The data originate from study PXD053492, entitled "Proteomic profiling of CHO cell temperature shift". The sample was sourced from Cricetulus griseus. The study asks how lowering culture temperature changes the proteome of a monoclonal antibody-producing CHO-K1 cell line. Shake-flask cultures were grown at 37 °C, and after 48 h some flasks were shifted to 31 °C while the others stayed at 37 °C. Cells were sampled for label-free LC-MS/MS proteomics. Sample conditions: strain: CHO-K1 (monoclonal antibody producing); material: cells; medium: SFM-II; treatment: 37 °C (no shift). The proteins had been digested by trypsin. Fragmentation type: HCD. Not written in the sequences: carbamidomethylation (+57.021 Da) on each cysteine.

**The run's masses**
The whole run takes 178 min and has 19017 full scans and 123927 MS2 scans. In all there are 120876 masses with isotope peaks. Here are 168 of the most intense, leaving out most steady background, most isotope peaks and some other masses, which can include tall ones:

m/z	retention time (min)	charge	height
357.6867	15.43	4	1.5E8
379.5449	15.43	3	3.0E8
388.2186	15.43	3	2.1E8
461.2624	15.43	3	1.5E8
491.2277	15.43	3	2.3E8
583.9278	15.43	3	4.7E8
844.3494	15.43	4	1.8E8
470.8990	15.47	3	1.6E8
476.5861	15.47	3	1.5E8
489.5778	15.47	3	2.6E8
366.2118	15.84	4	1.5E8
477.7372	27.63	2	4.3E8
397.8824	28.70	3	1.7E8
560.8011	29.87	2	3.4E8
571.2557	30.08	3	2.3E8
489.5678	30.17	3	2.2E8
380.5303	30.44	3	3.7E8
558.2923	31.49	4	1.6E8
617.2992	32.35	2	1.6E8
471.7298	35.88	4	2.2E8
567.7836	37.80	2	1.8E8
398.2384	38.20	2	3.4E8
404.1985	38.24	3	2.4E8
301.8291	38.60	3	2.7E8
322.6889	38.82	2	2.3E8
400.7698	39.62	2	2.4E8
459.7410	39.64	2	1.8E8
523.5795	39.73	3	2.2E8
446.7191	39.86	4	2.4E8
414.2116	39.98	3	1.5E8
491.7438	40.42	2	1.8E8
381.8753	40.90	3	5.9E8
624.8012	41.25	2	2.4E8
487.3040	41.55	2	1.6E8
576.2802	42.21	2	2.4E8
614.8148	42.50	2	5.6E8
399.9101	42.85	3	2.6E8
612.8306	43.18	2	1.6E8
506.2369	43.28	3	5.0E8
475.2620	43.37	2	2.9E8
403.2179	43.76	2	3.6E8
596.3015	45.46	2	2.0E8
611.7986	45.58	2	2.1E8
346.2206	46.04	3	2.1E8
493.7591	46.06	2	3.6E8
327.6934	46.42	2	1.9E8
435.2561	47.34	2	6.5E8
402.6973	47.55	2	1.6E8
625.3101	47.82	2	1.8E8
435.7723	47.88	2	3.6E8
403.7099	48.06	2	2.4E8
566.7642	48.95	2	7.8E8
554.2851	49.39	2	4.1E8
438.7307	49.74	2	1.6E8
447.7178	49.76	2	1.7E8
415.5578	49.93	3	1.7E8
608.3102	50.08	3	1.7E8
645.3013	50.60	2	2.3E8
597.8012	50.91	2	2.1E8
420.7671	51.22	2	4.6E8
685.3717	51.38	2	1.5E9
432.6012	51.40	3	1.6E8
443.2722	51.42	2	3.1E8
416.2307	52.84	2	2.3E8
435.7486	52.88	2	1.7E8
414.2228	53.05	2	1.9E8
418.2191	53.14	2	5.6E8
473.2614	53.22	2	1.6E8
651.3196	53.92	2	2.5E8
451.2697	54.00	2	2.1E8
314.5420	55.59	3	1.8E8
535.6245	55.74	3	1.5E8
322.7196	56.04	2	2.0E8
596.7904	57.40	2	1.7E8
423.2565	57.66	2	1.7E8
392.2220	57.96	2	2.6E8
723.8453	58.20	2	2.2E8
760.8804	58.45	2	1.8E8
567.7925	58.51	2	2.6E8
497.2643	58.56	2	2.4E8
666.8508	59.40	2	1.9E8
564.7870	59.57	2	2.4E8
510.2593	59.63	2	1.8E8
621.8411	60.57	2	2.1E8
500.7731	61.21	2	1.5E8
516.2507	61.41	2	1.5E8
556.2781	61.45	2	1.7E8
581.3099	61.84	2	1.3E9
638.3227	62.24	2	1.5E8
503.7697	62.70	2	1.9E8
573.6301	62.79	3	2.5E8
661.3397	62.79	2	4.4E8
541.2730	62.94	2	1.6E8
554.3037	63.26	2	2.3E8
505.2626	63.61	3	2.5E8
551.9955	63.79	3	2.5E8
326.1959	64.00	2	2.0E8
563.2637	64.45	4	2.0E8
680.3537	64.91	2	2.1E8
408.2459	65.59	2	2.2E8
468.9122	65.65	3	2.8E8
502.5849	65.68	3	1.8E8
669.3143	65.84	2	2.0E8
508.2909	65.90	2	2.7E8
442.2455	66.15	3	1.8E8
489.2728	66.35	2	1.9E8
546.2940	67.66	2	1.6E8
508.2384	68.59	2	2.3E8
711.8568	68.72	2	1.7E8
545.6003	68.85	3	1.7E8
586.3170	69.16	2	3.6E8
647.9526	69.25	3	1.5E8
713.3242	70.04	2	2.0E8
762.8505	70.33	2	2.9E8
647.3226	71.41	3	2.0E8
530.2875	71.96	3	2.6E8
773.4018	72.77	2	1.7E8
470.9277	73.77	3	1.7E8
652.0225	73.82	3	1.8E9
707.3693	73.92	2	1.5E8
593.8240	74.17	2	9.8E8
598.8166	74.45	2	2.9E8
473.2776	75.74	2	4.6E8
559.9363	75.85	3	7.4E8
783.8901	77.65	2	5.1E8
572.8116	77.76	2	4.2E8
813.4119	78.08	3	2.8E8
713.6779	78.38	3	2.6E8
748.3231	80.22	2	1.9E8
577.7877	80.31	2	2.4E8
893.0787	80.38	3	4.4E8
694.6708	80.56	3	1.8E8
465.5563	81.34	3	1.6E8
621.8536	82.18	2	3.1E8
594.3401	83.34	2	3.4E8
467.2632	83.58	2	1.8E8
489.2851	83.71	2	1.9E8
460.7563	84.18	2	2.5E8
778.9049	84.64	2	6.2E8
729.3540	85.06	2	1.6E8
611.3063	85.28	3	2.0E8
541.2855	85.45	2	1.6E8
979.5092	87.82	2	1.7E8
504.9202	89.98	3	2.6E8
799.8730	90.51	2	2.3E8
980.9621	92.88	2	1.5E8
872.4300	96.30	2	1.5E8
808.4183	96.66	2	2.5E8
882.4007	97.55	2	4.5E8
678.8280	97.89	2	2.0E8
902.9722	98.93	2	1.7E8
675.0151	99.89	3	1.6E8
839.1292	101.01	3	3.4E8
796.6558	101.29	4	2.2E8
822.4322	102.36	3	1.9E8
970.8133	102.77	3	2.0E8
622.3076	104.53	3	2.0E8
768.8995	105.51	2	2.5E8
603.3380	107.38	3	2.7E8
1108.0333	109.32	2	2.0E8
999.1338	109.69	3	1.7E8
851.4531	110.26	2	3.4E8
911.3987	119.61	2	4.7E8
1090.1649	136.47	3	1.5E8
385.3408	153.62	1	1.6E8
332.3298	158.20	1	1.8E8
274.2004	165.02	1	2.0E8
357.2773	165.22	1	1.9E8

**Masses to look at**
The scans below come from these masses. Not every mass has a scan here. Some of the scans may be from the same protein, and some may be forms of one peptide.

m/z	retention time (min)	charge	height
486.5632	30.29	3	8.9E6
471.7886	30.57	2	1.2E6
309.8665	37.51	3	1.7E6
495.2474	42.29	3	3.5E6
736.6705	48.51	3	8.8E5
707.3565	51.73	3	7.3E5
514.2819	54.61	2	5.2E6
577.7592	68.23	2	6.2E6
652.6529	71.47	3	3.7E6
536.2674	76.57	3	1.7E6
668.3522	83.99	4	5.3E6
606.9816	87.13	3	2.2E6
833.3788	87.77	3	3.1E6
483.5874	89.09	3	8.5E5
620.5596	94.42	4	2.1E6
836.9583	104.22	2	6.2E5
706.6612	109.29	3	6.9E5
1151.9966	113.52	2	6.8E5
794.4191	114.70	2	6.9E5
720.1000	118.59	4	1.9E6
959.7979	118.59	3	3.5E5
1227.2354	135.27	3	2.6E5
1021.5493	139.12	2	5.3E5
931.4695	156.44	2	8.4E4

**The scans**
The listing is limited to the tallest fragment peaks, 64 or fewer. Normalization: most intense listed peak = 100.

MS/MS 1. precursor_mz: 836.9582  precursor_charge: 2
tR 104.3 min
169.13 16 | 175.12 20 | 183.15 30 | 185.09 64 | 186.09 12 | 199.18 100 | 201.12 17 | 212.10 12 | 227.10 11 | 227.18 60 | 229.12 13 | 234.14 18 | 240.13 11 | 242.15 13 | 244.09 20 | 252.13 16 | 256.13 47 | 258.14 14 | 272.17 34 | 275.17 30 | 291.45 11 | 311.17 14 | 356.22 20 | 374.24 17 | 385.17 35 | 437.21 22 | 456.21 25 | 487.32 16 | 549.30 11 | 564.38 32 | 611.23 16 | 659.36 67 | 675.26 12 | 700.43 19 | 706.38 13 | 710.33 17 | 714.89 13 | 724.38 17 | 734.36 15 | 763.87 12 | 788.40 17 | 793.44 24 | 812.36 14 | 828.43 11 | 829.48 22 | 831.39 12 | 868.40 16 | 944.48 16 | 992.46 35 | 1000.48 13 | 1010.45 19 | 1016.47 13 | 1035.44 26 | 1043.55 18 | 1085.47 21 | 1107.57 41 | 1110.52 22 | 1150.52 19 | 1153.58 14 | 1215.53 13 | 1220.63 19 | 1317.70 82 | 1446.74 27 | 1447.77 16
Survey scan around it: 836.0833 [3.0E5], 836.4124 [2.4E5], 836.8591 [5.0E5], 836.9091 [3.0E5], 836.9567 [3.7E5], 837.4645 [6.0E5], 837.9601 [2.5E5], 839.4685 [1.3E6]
Plausible peptides: {"LIEPLDYENVLVQK": "99%"}
Annotation: 275.17: y2; 374.24: y3; 487.32: y4; 700.43: y6; 829.48: y7; 1107.57: y9; 1317.70: y11; 659.36: y11++; 1446.74: y12; 227.18: b2; 356.22: b3; 258.14: y2-NH3; 199.18: a2

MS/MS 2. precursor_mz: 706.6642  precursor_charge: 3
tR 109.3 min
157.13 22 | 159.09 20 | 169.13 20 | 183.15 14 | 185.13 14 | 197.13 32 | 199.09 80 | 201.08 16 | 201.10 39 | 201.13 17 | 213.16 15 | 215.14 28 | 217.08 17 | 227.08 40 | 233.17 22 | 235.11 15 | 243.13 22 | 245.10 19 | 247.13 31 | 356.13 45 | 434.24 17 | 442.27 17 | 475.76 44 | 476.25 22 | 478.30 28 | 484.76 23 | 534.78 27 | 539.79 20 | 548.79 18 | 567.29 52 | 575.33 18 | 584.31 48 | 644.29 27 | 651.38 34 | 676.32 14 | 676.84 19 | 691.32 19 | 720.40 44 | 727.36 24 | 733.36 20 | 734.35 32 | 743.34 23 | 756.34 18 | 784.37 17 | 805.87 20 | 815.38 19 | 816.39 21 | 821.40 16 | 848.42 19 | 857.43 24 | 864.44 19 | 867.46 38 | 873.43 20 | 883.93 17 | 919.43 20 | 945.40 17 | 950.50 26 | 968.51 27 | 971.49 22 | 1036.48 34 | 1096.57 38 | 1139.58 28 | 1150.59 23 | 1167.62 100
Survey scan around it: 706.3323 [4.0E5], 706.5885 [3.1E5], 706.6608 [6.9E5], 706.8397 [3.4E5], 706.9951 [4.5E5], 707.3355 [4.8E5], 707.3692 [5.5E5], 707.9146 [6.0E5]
Plausible peptides: no confident match

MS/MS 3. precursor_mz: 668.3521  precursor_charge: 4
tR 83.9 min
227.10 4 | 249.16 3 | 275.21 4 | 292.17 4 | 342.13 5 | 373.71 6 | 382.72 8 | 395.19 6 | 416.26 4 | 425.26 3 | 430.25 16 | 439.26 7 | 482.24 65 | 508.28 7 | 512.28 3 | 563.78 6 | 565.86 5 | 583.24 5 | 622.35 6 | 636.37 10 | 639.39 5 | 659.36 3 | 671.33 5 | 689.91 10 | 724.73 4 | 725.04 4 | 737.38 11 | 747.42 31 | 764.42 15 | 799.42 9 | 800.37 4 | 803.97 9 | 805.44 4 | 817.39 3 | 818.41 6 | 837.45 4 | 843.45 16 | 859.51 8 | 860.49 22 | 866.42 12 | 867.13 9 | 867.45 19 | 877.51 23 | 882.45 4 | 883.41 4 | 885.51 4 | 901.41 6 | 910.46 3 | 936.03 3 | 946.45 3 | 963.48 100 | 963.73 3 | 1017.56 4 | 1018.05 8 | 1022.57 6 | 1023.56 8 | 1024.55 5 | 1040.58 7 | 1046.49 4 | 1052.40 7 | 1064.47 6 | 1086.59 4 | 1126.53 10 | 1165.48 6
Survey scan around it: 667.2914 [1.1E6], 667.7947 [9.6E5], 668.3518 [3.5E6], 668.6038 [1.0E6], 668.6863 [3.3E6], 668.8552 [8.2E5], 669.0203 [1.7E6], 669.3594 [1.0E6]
Plausible peptides: {"AADELHYTYLDTFGRPVIVAYKK": "99%"}
Annotation: 275.21: y2; 565.86: y10++; 639.39: y11++; 689.91: y12++; 747.42: y13++; 803.97: y14++; 885.51: y15++; 936.03: y16++; 1017.56: y17++; 843.45: y21+++; 867.13: y22+++; 800.37: b7; 901.41: b8; 1064.47: b9; 883.41: b8-H2O
Likely interfering peptide: QLKPPAELYPEDINTFK, 3+, precursor 668.35. Ions: 622.35: y5; 877.51: b8; 963.48: y8; 1040.58: b9

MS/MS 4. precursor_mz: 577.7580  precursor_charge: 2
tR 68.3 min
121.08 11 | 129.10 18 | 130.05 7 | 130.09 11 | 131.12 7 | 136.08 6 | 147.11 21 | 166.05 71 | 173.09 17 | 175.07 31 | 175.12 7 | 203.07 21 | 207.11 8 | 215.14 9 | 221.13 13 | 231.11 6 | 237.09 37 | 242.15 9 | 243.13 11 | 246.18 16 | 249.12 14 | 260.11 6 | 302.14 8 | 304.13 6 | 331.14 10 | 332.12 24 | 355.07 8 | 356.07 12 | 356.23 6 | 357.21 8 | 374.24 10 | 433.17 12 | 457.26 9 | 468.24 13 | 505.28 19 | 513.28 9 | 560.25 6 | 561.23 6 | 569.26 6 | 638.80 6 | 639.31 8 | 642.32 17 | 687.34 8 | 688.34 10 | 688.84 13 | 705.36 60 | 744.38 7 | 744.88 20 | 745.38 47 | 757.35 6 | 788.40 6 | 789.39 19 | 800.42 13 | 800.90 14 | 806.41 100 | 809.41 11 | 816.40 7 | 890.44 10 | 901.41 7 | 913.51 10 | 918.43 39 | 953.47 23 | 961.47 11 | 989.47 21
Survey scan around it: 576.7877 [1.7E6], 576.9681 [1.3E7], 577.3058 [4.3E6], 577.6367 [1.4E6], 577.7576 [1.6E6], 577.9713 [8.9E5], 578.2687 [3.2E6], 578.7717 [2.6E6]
Plausible peptides: {"QRIDEFEAM[+15.9949]": "98%"}
Annotation: 166.05: y1; 237.09: y2; 513.28: b4; 642.32: b5; 789.39: b6; 918.43: b7; 989.47: b8; 173.09: y2-CH4SO; 302.14: y3-CH4SO; 901.41: b7-NH3; 890.44: a7; 961.47: a8

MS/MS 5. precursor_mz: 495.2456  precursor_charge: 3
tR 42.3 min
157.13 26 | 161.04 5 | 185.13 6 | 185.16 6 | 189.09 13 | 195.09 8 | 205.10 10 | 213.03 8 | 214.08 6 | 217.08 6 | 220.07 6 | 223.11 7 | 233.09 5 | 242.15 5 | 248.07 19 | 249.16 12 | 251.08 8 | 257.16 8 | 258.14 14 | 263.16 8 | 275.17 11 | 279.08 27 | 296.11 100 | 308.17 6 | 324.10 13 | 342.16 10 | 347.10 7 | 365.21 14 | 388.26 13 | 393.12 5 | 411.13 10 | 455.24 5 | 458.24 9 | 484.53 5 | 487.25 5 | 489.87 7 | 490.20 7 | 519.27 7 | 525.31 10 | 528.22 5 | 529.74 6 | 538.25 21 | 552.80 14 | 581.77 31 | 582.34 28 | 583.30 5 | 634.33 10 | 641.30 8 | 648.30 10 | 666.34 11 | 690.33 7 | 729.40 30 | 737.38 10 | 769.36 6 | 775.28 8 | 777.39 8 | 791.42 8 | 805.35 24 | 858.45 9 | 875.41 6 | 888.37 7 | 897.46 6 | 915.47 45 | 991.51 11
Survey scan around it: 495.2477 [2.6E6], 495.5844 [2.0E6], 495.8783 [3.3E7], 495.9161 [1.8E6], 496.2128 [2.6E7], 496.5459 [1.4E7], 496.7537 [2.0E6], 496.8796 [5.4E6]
Plausible peptides: {"DTYIENEKLSSGK": "90%"}
Annotation: 991.51: y9; 552.80: y10++; 634.33: y11++; 217.08: b2; 487.25: y9-H2O++; 189.09: a2
Likely interfering peptide: CYSCGEFGHIQK, 3+, precursor 495.88. Ions: 275.17: y2; 324.10: b2; 388.26: y3; 411.13: b3; 525.31: y4; 582.34: y5; 729.40: y6; 858.45: y7; 915.47: y8

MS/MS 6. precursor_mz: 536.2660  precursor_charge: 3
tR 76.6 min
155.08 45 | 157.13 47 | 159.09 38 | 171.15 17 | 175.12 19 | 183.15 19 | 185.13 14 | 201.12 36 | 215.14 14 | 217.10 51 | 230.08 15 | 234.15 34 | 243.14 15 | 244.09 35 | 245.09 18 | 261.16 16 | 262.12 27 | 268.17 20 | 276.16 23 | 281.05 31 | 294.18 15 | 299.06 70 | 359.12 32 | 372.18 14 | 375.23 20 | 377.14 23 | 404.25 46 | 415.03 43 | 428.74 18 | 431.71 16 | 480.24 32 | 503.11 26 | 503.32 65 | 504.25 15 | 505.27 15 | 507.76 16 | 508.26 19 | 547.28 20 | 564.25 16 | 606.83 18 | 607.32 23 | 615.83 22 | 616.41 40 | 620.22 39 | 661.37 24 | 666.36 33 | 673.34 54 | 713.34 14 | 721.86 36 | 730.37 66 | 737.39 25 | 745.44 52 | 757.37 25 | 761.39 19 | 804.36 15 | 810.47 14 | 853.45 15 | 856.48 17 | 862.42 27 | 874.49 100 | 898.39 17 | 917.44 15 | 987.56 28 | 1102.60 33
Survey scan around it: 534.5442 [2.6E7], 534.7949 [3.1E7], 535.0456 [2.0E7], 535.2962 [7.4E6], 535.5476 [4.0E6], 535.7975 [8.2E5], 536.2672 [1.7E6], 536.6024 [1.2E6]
Plausible peptides: {"FNDQDIEEIVKEK": "99%"}
Annotation: 276.16: y2; 404.25: y3; 503.32: y4; 616.41: y5; 745.44: y6; 874.49: y7; 987.56: y8; 1102.60: y9; 615.83: y10++; 673.34: y11++; 730.37: y12++; 262.12: b2; 377.14: b3; 620.22: b5; 856.48: y7-H2O; 428.74: y7-H2O++; 606.83: y10-H2O++; 607.32: y10-NH3++; 245.09: b2-NH3; 721.86: b12-H2O++; 215.14: int IE-CO; 243.14: int IE; 244.09: int DQ; 359.12: int DQD

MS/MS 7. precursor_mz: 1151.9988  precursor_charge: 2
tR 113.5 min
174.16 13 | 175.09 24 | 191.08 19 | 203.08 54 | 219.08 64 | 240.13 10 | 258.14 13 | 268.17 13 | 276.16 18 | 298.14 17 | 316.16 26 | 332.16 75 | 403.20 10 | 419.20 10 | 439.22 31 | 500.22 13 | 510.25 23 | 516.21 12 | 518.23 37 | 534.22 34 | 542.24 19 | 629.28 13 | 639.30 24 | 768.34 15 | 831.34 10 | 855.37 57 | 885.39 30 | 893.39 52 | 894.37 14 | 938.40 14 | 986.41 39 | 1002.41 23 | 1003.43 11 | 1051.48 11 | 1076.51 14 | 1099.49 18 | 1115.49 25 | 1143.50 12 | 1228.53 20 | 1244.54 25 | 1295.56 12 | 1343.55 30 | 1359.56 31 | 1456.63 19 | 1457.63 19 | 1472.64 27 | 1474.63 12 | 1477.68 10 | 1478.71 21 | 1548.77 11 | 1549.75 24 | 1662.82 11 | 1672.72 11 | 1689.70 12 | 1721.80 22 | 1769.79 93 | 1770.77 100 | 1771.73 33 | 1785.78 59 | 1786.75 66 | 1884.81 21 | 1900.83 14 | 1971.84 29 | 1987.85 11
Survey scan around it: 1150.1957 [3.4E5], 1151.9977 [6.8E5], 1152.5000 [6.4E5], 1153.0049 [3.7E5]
Plausible peptides: {"M[+15.9949]ALSDPSELDELMSEEAYEK": "85%", "MALSDPSELDELM[+15.9949]SEEAYEK": "15%"}
Annotation for the first candidate: 276.16: y2; 439.22: y3; 510.25: y4; 639.30: y5; 768.34: y6; 855.37: y7; 986.41: y8; 1099.49: y9; 1228.53: y10; 1343.55: y11; 1456.63: y12; 1672.72: y14; 1769.79: y15; 885.39: y15++; 1884.81: y16; 1971.84: y17; 219.08: b2; 332.16: b3; 419.20: b4; 534.22: b5; 258.14: y2-H2O; 268.17: b3-CH4SO; 516.21: b5-H2O; 191.08: a2; 1143.50: parent-NH3++; 542.24: int PSELD; 1457.63: y12 isotope

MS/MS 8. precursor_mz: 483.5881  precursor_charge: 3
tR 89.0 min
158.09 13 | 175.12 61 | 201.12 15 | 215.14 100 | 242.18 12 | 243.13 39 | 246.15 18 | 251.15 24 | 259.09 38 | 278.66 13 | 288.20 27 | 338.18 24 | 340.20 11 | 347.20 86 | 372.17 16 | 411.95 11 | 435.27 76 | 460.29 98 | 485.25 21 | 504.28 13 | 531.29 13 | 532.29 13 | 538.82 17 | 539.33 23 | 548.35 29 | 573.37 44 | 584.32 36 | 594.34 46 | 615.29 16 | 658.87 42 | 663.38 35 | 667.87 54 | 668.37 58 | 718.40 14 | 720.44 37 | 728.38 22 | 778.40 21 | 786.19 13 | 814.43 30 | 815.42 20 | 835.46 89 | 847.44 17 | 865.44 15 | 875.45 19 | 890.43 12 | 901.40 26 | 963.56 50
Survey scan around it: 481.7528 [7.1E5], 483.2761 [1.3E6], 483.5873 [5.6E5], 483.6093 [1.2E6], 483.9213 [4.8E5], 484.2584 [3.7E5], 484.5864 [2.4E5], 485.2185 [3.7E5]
Plausible peptides: {"LHSFVSDDLFLR": "99%"}
Annotation: 175.12: y1; 288.20: y2; 435.27: y3; 548.35: y4; 663.38: y5; 778.40: y6; 865.44: y7; 251.15: b2; 338.18: b3; 485.25: b4; 584.32: b5; 901.40: b8; 158.09: y1-NH3; 847.44: y7-H2O
Likely interfering peptide: IEEIKDFLLTAR, 3+, precursor 483.28. Ions: 243.13: b2; 246.15: y2; 347.20: y3; 372.17: b3; 460.29: y4; 573.37: y5; 720.44: y6; 728.38: b6; 835.46: y7; 875.45: b7; 963.56: y8

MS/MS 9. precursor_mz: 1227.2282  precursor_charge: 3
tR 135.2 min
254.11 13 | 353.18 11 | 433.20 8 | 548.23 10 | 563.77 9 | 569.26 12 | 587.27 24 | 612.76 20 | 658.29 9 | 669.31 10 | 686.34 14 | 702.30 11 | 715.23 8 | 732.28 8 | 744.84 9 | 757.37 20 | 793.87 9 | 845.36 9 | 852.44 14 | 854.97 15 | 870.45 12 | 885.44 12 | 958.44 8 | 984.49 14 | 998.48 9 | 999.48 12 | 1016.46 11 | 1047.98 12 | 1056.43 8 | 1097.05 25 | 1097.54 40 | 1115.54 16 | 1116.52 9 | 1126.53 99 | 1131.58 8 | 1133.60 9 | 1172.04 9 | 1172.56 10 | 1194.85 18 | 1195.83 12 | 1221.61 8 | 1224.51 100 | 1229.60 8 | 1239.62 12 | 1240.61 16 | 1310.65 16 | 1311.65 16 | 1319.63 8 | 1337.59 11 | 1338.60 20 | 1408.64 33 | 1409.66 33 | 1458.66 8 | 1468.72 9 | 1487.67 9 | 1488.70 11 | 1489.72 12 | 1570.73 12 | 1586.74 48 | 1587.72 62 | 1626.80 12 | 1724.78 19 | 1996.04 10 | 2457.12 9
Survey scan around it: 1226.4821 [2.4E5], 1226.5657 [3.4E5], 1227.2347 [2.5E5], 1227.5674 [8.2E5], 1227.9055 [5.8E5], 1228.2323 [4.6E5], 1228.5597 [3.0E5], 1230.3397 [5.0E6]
Plausible peptides: {"TQEDDLKWVEENVPSSVTDVALPALLDS[+79.9663]DEER": "90%"}
Annotation: 433.20: y3; 548.23: y4; 715.23: y5; 1056.43: y8; 1224.51: y10; 612.76: y10++; 1337.59: y11; 669.31: y11++; 1408.64: y12; 1489.72: y26++; 702.30: b6; 1016.46: b8; 1115.54: b9; 1487.67: b12; 1586.74: b13; 793.87: b13++; 1172.04: b21++; 732.28: y6-H3PO4; 845.36: y7-H3PO4; 958.44: y8-H3PO4; 1126.53: y10-H3PO4; 563.77: y10-H3PO4++; 1239.62: y11-H3PO4; 1310.65: y12-H3PO4; 998.48: y19-H3PO4++; 1097.54: b9-H2O; 587.27: int PSSVTD; 1311.65: y12-H3PO4 isotope

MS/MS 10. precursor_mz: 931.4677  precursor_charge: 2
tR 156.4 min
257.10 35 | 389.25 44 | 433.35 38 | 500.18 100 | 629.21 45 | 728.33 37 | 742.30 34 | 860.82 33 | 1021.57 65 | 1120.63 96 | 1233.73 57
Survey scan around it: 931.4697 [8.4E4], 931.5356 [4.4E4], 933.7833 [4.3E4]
Plausible peptides: {"MSCYSLIRFGTASQLK": "60%"}
Annotation: 1120.63: y10; 1233.73: y11; 629.21: b5; 742.30: b6

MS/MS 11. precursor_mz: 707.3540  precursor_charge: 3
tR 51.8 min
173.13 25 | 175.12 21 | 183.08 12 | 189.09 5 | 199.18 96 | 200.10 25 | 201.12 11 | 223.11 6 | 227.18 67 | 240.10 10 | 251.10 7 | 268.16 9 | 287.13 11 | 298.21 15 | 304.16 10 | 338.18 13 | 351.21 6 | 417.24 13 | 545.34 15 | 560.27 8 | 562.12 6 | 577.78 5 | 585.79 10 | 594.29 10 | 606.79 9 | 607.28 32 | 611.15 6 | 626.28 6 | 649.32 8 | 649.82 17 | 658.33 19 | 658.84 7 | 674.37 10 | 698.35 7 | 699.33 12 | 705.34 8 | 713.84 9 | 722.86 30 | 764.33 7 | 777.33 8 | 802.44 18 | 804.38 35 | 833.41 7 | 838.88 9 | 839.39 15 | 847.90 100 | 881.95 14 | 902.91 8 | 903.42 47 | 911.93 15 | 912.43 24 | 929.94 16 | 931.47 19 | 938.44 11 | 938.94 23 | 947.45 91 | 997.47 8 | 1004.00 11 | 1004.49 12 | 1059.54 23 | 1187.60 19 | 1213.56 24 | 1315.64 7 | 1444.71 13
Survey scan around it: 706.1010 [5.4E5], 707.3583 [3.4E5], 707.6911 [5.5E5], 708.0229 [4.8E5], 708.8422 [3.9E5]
Plausible peptides: {"LLAQSYEQQQEQEKLER": "99%"}
Annotation: 175.12: y1; 304.16: y2; 417.24: y3; 545.34: y4; 674.37: y5; 802.44: y6; 931.47: y7; 1059.54: y8; 1187.60: y9; 1315.64: y10; 658.33: y10++; 1444.71: y11; 722.86: y11++; 804.38: y12++; 847.90: y13++; 911.93: y14++; 947.45: y15++; 1004.00: y16++; 227.18: b2; 298.21: b3; 287.13: y2-NH3; 585.79: y9-NH3++; 649.32: y10-H2O++; 649.82: y10-NH3++; 713.84: y11-H2O++; 838.88: y13-H2O++; 839.39: y13-NH3++; 902.91: y14-H2O++; 903.42: y14-NH3++; 938.44: y15-H2O++; 938.94: y15-NH3++; 199.18: a2; 200.10: int AQ; 223.11: int SY-CO; 251.10: int SY; 912.43: y14++ isotope

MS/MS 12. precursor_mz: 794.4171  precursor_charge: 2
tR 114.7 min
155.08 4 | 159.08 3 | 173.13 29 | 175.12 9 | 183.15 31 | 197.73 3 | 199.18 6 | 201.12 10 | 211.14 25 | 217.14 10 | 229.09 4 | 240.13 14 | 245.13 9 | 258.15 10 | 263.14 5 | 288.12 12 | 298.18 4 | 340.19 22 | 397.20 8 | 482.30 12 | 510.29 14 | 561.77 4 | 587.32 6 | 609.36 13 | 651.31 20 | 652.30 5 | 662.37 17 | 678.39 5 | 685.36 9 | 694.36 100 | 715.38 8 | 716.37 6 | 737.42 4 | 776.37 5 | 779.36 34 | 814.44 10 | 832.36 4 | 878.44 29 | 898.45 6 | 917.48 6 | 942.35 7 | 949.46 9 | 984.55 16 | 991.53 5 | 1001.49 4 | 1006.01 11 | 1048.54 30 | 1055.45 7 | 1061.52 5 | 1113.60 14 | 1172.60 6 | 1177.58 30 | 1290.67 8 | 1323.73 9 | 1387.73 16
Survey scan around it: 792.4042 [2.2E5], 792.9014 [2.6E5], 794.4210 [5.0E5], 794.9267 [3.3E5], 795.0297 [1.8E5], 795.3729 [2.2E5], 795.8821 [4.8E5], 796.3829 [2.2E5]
Plausible peptides: {"SIPLEGLVQSELM[+15.9949]R": "90%"}
Annotation: 175.12: y1; 651.31: y5; 779.36: y6; 878.44: y7; 991.53: y8; 1048.54: y9; 1177.58: y10; 1290.67: y11; 1387.73: y12; 694.36: y12++; 201.12: b2; 298.18: b3; 587.32: y5-CH4SO; 814.44: y7-CH4SO; 984.55: y9-CH4SO; 1113.60: y10-CH4SO; 685.36: y12-H2O++; 173.13: a2; 183.15: int IP-CO; 211.14: int IP; 340.19: int PLE; 510.29: int PLEGL; 609.36: int PLEGLV

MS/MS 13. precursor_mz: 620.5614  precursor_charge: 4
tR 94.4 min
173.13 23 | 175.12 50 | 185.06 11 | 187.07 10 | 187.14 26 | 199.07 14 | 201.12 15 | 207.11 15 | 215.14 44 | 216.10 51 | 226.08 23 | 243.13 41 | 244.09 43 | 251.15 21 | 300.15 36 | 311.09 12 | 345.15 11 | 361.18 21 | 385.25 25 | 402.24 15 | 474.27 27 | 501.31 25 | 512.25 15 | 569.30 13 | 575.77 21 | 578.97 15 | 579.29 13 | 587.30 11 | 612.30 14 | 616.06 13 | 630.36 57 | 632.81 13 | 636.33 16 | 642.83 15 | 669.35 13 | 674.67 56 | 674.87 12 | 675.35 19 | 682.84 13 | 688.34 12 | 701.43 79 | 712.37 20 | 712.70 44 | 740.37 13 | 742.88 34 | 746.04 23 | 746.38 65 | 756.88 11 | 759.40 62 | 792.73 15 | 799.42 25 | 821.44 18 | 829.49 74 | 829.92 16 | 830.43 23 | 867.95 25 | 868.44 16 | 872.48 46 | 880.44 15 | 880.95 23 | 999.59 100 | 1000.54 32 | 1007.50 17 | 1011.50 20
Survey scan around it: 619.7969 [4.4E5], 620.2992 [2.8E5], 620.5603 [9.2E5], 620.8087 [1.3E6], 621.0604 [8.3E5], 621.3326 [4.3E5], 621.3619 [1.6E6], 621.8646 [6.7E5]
Plausible peptides: {"NETLDATHLAEFHQIEGVIADR": "99%"}
Annotation: 175.12: y1; 361.18: y3; 474.27: y4; 630.36: y6; 759.40: y7; 872.48: y8; 1000.54: y9; 569.30: y10++; 642.83: y11++; 742.88: y13++; 799.42: y14++; 867.95: y15++; 578.97: y15+++; 636.33: y17+++; 1011.50: y18++; 674.67: y18+++; 712.37: y19+++; 746.04: y20+++; 244.09: b2; 226.08: b2-H2O; 216.10: a2; 616.06: parent-H2O++++; 187.07: int DA; 187.14: int TL-CO; 215.14: int TL; 251.15: int HL; 712.70: y19+++ isotope
Likely interfering peptide: IEGLQSLVNLR, 2+, precursor 621.36. Ions: 243.13: b2; 300.15: b3; 402.24: y3; 501.31: y4; 701.43: y6; 829.49: y7; 999.59: y9

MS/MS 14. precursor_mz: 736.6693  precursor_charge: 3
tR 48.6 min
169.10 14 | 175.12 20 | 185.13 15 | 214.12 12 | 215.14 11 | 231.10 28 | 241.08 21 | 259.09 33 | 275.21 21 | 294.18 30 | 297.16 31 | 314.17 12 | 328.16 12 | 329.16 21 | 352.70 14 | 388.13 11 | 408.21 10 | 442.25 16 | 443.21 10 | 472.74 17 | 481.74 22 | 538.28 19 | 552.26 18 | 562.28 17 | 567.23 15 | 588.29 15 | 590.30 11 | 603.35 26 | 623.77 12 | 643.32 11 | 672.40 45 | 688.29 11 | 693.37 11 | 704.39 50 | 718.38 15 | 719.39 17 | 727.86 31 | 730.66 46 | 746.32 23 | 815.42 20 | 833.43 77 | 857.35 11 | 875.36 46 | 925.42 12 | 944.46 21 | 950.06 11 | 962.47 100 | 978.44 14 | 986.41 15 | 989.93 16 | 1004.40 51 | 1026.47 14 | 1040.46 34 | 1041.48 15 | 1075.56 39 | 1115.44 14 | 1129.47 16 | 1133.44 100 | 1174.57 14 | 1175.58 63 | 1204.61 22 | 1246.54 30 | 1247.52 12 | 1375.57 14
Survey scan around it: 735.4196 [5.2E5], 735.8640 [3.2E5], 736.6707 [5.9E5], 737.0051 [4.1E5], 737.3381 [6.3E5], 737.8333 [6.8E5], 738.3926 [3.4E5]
Plausible peptides: {"KTEEEEEEELEETAQEKK": "99%"}
Annotation: 275.21: y2; 603.35: y5; 704.39: y6; 352.70: y6++; 833.43: y7; 962.47: y8; 481.74: y8++; 1075.56: y9; 538.28: y9++; 1204.61: y10; 925.42: y15++; 989.93: y16++; 1040.46: y17++; 746.32: b6; 875.36: b7; 1004.40: b8; 1133.44: b9; 567.23: b9++; 1246.54: b10; 623.77: b10++; 1375.57: b11; 688.29: b11++; 815.42: y7-H2O; 408.21: y7-H2O++; 944.46: y8-H2O; 472.74: y8-H2O++; 857.35: b7-H2O; 986.41: b8-H2O; 1115.44: b9-H2O; 730.66: parent-H2O+++; 231.10: int TE; 241.08: int EE-H2O; 259.09: int EE

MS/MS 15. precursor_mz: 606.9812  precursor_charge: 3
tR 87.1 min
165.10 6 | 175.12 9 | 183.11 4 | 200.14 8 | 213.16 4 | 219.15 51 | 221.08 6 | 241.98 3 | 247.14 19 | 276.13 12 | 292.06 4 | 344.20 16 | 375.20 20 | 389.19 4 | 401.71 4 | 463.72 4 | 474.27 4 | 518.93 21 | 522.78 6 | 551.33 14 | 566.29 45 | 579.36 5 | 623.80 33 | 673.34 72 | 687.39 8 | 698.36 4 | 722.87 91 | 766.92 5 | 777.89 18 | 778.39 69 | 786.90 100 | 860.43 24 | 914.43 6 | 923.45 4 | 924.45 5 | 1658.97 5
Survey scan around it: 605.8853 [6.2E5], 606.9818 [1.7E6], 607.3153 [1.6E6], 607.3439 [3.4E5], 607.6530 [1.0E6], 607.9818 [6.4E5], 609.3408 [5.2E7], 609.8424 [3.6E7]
Plausible peptides: {"VFQVVDSIEDEVQRR": "99%"}
Annotation: 175.12: y1; 687.39: y5; 344.20: y5++; 401.71: y6++; 522.78: y8++; 566.29: y9++; 623.80: y10++; 673.34: y11++; 722.87: y12++; 786.90: y13++; 860.43: y14++; 247.14: b2; 375.20: b3; 474.27: b4; 914.43: y7-NH3; 777.89: y13-H2O++; 778.39: y13-NH3++; 219.15: a2; 276.13: int FQ

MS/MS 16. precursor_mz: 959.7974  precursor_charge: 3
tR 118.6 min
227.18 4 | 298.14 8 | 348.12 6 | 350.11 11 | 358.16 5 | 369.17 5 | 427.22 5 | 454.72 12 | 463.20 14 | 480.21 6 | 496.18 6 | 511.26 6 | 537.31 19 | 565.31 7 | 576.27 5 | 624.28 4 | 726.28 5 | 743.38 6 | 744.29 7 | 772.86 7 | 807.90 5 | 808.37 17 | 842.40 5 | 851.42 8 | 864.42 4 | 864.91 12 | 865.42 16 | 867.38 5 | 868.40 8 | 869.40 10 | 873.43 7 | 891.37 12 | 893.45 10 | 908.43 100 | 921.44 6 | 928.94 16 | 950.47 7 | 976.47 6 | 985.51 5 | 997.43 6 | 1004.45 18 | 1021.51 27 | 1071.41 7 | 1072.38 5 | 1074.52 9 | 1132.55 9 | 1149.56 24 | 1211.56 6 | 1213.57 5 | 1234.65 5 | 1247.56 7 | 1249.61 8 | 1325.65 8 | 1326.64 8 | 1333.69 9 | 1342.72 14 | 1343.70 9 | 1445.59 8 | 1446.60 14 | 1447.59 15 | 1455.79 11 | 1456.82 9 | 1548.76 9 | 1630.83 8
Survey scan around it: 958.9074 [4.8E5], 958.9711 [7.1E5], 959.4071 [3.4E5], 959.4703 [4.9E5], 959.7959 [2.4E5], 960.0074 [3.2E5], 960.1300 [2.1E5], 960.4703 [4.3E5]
Plausible peptides: {"DQHDTFFLKDPAEALQLPMDYVQR": "99%"}
Annotation: 565.31: y4; 908.43: y7; 454.72: y7++; 1021.51: y8; 511.26: y8++; 1149.56: y9; 1333.69: y11; 1630.83: y14; 873.43: y15++; 496.18: b4; 744.29: b6; 891.37: b7; 1004.45: b8; 1132.55: b9; 1247.56: b10; 624.28: b10++; 772.86: b13++; 808.37: b14++; 864.91: b15++; 928.94: b16++; 864.42: y15-H2O++; 985.51: y17-NH3++; 726.28: b6-H2O; 976.47: b17-H2O++; 298.14: int PAE; 865.42: b15++ isotope

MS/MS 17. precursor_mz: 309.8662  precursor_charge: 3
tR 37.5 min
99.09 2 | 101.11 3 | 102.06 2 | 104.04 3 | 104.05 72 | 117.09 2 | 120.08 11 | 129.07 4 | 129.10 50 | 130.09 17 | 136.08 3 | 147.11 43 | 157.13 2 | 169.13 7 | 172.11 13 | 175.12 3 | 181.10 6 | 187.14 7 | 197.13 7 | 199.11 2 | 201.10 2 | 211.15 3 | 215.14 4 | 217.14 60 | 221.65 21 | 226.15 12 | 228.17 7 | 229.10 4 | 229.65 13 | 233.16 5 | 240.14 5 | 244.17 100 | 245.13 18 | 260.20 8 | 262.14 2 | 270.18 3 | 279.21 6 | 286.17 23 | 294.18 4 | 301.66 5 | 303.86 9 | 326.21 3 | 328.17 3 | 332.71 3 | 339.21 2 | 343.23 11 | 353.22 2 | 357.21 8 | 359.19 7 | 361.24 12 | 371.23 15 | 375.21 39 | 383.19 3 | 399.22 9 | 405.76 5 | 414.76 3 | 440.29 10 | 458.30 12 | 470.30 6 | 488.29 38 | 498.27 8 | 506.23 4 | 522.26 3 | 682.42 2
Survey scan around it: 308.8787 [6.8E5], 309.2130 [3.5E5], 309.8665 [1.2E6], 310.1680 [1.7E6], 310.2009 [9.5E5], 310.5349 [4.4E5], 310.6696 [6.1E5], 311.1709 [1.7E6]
Plausible peptides: {"VKELPTLK": "99%"}
Annotation: 147.11: y1; 260.20: y2; 361.24: y3; 458.30: y4; 229.65: y4++; 414.76: y7++; 228.17: b2; 357.21: b3; 470.30: b4; 129.10: y1-H2O; 130.09: y1-NH3; 343.23: y3-H2O; 440.29: y4-H2O; 405.76: y7-H2O++; 211.15: b2-NH3; 339.21: b3-H2O; 303.86: parent-H2O+++; 353.22: int KEL-H2O; 371.23: int KEL; 101.11: Imm-K; 102.06: Imm-E

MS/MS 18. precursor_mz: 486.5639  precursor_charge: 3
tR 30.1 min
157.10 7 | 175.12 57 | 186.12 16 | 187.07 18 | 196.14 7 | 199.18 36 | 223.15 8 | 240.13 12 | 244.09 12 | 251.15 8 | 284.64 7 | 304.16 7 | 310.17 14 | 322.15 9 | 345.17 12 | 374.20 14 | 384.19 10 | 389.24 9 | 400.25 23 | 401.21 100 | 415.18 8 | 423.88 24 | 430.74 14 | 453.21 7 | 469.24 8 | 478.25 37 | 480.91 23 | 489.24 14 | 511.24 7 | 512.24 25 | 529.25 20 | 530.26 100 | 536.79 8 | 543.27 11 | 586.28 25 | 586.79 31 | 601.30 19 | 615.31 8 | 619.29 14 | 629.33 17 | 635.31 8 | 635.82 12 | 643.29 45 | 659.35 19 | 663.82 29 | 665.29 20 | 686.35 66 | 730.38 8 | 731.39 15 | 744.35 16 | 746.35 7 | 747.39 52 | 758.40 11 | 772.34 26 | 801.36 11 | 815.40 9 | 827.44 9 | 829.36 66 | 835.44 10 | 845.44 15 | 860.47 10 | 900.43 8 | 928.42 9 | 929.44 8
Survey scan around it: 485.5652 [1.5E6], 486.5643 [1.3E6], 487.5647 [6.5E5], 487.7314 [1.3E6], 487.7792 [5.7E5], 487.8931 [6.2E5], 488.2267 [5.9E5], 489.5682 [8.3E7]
Plausible peptides: {"RMGPSGGEGVEPER": "99%"}
Annotation: 175.12: y1; 304.16: y2; 401.21: y3; 530.26: y4; 629.33: y5; 686.35: y6; 815.40: y7; 929.44: y9; 345.17: b3; 529.25: b5; 586.28: b6; 643.29: b7; 322.15: b7++; 772.34: b8; 829.36: b9; 415.18: b9++; 928.42: b10; 384.19: y3-NH3; 512.24: y4-H2O; 511.24: b5-H2O; 284.64: b6-H2O++; 615.31: a7; 744.35: a8; 801.36: a9; 900.43: a10; 157.10: int GV; 187.07: int GE; 244.09: int GGE

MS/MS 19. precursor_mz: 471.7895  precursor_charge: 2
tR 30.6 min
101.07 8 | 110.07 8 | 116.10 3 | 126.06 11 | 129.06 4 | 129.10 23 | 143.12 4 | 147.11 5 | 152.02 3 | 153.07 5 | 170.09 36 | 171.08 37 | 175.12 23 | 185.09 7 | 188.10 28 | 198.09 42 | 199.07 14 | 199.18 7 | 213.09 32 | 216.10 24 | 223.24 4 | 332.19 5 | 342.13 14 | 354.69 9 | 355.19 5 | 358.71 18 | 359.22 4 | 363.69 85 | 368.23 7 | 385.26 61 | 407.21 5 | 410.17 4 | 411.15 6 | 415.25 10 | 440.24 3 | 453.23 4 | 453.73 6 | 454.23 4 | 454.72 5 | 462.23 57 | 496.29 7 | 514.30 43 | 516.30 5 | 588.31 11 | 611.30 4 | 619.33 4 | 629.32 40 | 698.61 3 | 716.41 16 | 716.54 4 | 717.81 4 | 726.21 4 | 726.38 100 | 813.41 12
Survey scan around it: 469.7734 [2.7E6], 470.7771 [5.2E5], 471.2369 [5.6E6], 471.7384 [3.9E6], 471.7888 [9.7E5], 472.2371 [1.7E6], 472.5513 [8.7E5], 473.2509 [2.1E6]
Plausible peptides: unidentified
Several fragments fit a peptide of similar m/z: QSPDEPLR, 2+, precursor 471.24. Ions: 175.12: y1; 216.10: b2; 385.26: y3; 514.30: y4; 629.32: y5; 726.38: y6; 813.41: y7

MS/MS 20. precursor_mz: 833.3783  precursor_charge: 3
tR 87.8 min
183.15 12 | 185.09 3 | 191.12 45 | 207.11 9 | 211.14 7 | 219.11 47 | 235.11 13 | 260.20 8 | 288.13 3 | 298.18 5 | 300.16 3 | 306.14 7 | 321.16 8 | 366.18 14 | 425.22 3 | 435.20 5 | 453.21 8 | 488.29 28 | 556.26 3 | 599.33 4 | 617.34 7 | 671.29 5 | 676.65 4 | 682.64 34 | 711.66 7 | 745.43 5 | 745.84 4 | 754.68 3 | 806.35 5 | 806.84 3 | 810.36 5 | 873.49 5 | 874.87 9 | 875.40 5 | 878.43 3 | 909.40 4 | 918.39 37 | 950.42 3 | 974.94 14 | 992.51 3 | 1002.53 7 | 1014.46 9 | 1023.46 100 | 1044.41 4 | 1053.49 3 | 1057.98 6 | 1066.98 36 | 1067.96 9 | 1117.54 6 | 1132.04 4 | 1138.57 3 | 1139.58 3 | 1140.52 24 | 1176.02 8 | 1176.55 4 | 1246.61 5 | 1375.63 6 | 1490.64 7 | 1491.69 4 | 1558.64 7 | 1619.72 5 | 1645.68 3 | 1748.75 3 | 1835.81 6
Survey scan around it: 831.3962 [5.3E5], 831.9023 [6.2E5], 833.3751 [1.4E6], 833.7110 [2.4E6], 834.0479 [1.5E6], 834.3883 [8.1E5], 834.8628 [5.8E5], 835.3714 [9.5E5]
Plausible peptides: {"FAFSPLSEEDEEDEQKEPMLK": "99%"}
Annotation: 260.20: y2; 488.29: y4; 617.34: y5; 745.43: y6; 873.49: y7; 1002.53: y8; 1117.54: y9; 1246.61: y10; 1375.63: y11; 1490.64: y12; 745.84: y12++; 1619.72: y13; 810.36: y13++; 1748.75: y14; 874.87: y14++; 1835.81: y15; 918.39: y15++; 974.94: y16++; 1023.46: y17++; 1066.98: y18++; 711.66: y18+++; 1140.52: y19++; 1176.02: y20++; 219.11: b2; 366.18: b3; 453.21: b4; 599.33: y5-H2O; 909.40: y15-H2O++; 1014.46: y17-H2O++; 1057.98: y18-H2O++; 435.20: b4-H2O; 191.12: a2; 425.22: a4; 183.15: int PL-CO; 185.09: int SP; 207.11: int FS-CO; 211.14: int PL; 235.11: int FS; 288.13: int AFS-H2O; 298.18: int SPL; 306.14: int AFS; 556.26: int PLSEE; 671.29: int PLSEED

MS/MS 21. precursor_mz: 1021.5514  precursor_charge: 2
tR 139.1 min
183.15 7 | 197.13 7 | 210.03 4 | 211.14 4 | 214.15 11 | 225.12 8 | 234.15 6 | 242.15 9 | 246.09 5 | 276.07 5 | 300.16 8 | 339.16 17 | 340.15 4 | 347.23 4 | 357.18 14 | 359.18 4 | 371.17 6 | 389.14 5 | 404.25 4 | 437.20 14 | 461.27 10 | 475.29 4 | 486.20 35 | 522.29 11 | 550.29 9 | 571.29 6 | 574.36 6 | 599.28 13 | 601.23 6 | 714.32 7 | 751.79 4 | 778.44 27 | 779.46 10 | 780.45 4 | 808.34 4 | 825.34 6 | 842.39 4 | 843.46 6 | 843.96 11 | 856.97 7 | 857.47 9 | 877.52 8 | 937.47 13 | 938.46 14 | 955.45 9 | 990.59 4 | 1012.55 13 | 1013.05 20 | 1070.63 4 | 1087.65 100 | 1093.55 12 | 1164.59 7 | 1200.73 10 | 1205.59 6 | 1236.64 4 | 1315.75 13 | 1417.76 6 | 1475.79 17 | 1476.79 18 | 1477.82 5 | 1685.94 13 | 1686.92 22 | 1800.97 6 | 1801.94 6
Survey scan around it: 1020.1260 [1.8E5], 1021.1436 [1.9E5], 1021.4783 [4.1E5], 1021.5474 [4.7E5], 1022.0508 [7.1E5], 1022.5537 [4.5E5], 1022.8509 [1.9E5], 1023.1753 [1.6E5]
Plausible peptides: {"QLDPLCDIPLVGFINSLK": "99%"}
Annotation: 347.23: y3; 461.27: y4; 574.36: y5; 778.44: y7; 877.52: y8; 990.59: y9; 1087.65: y10; 1200.73: y11; 1315.75: y12; 1475.79: y13; 1685.94: y15; 843.46: y15++; 1800.97: y16; 242.15: b2; 357.18: b3; 842.39: b7; 955.45: b8; 1070.63: y10-NH3; 225.12: b2-NH3; 339.16: b3-H2O; 340.15: b3-NH3; 437.20: b4-NH3; 550.29: b5-NH3; 825.34: b7-NH3; 214.15: a2; 1012.55: parent-H2O++; 1013.05: parent-NH3++; 183.15: int PL-CO; 211.14: int PL; 276.07: int CD; 371.17: int PLC; 486.20: int DPLC; 599.28: int PLCDI; 843.96: y15++ isotope; 1476.79: y13 isotope

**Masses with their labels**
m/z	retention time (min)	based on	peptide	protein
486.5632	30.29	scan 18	RMGPSGGEGVEPER	Lasp1
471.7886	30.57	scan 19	unknown	-
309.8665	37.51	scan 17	VKELPTLK	Pip4k2c
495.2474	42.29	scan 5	DTYIENEKLSSGK	Rpn1
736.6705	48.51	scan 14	KTEEEEEEELEETAQEKK	Rrp9
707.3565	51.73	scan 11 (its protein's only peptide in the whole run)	LLAQSYEQQQEQEKLER	Amotl2 (rests on one peptide)
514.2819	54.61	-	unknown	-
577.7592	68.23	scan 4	QRIDEFEAM[+15.9949]	Radixin (A0A061I5M2)
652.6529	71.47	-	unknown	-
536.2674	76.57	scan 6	FNDQDIEEIVKEK	Rtf1
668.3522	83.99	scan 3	AADELHYTYLDTFGRPVIVAYKK	Rpn1
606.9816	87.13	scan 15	VFQVVDSIEDEVQRR	Farsa
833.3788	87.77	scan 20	FAFSPLSEEDEEDEQKEPMLK	Tmem87a
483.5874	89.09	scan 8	LHSFVSDDLFLR	Pygl
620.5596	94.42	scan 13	NETLDATHLAEFHQIEGVIADR	Farsa
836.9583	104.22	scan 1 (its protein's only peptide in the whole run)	LIEPLDYENVLVQK	Dock9 (rests on one peptide)
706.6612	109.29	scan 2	unknown	-
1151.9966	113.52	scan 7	M[+15.9949]ALSDPSELDELMSEEAYEK (site uncertain)	Gcsh
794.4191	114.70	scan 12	SIPLEGLVQSELM[+15.9949]R	Farsa
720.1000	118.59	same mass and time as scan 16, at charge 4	DQHDTFFLKDPAEALQLPMDYVQR	Farsa
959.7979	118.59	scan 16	DQHDTFFLKDPAEALQLPMDYVQR	Farsa
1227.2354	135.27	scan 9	TQEDDLKWVEENVPSSVTDVALPALLDS[+79.9663]DEER	Tmem87a
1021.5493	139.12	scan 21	QLDPLCDIPLVGFINSLK	Rrp9
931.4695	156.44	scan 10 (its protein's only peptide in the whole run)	MSCYSLIRFGTASQLK (uncertain)	ribose-5-phosphate isomerase (G3HJJ1), if the peptide is right (rests on one peptide)

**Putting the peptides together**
- Scans 3 and 5: 2 peptides of Dolichyl-diphosphooligosaccharide--protein glycosyltransferase subunit 1 (Rpn1, G3HID0). These scans cover residues 394-416 and 582-594 of its 609 residues.
- Scans 9 and 20: 2 peptides of Transmembrane protein 87A (Tmem87a, A0A8C2LJ03). These scans cover residues 474-494 and 518-549 of its 560 residues.
- Scans 12, 13, 15 and 16: 4 peptides of Phenylalanine--tRNA ligase alpha subunit (Farsa, G3HCX7). These scans cover residues 83-96, 125-139, 272-295 and 359-380 of its 508 residues.
- Scans 14 and 21: 2 peptides of U3 small nucleolar RNA-interacting protein 2 (Rrp9, G3H897). These scans cover residues 62-79 and 411-428 of its 475 residues.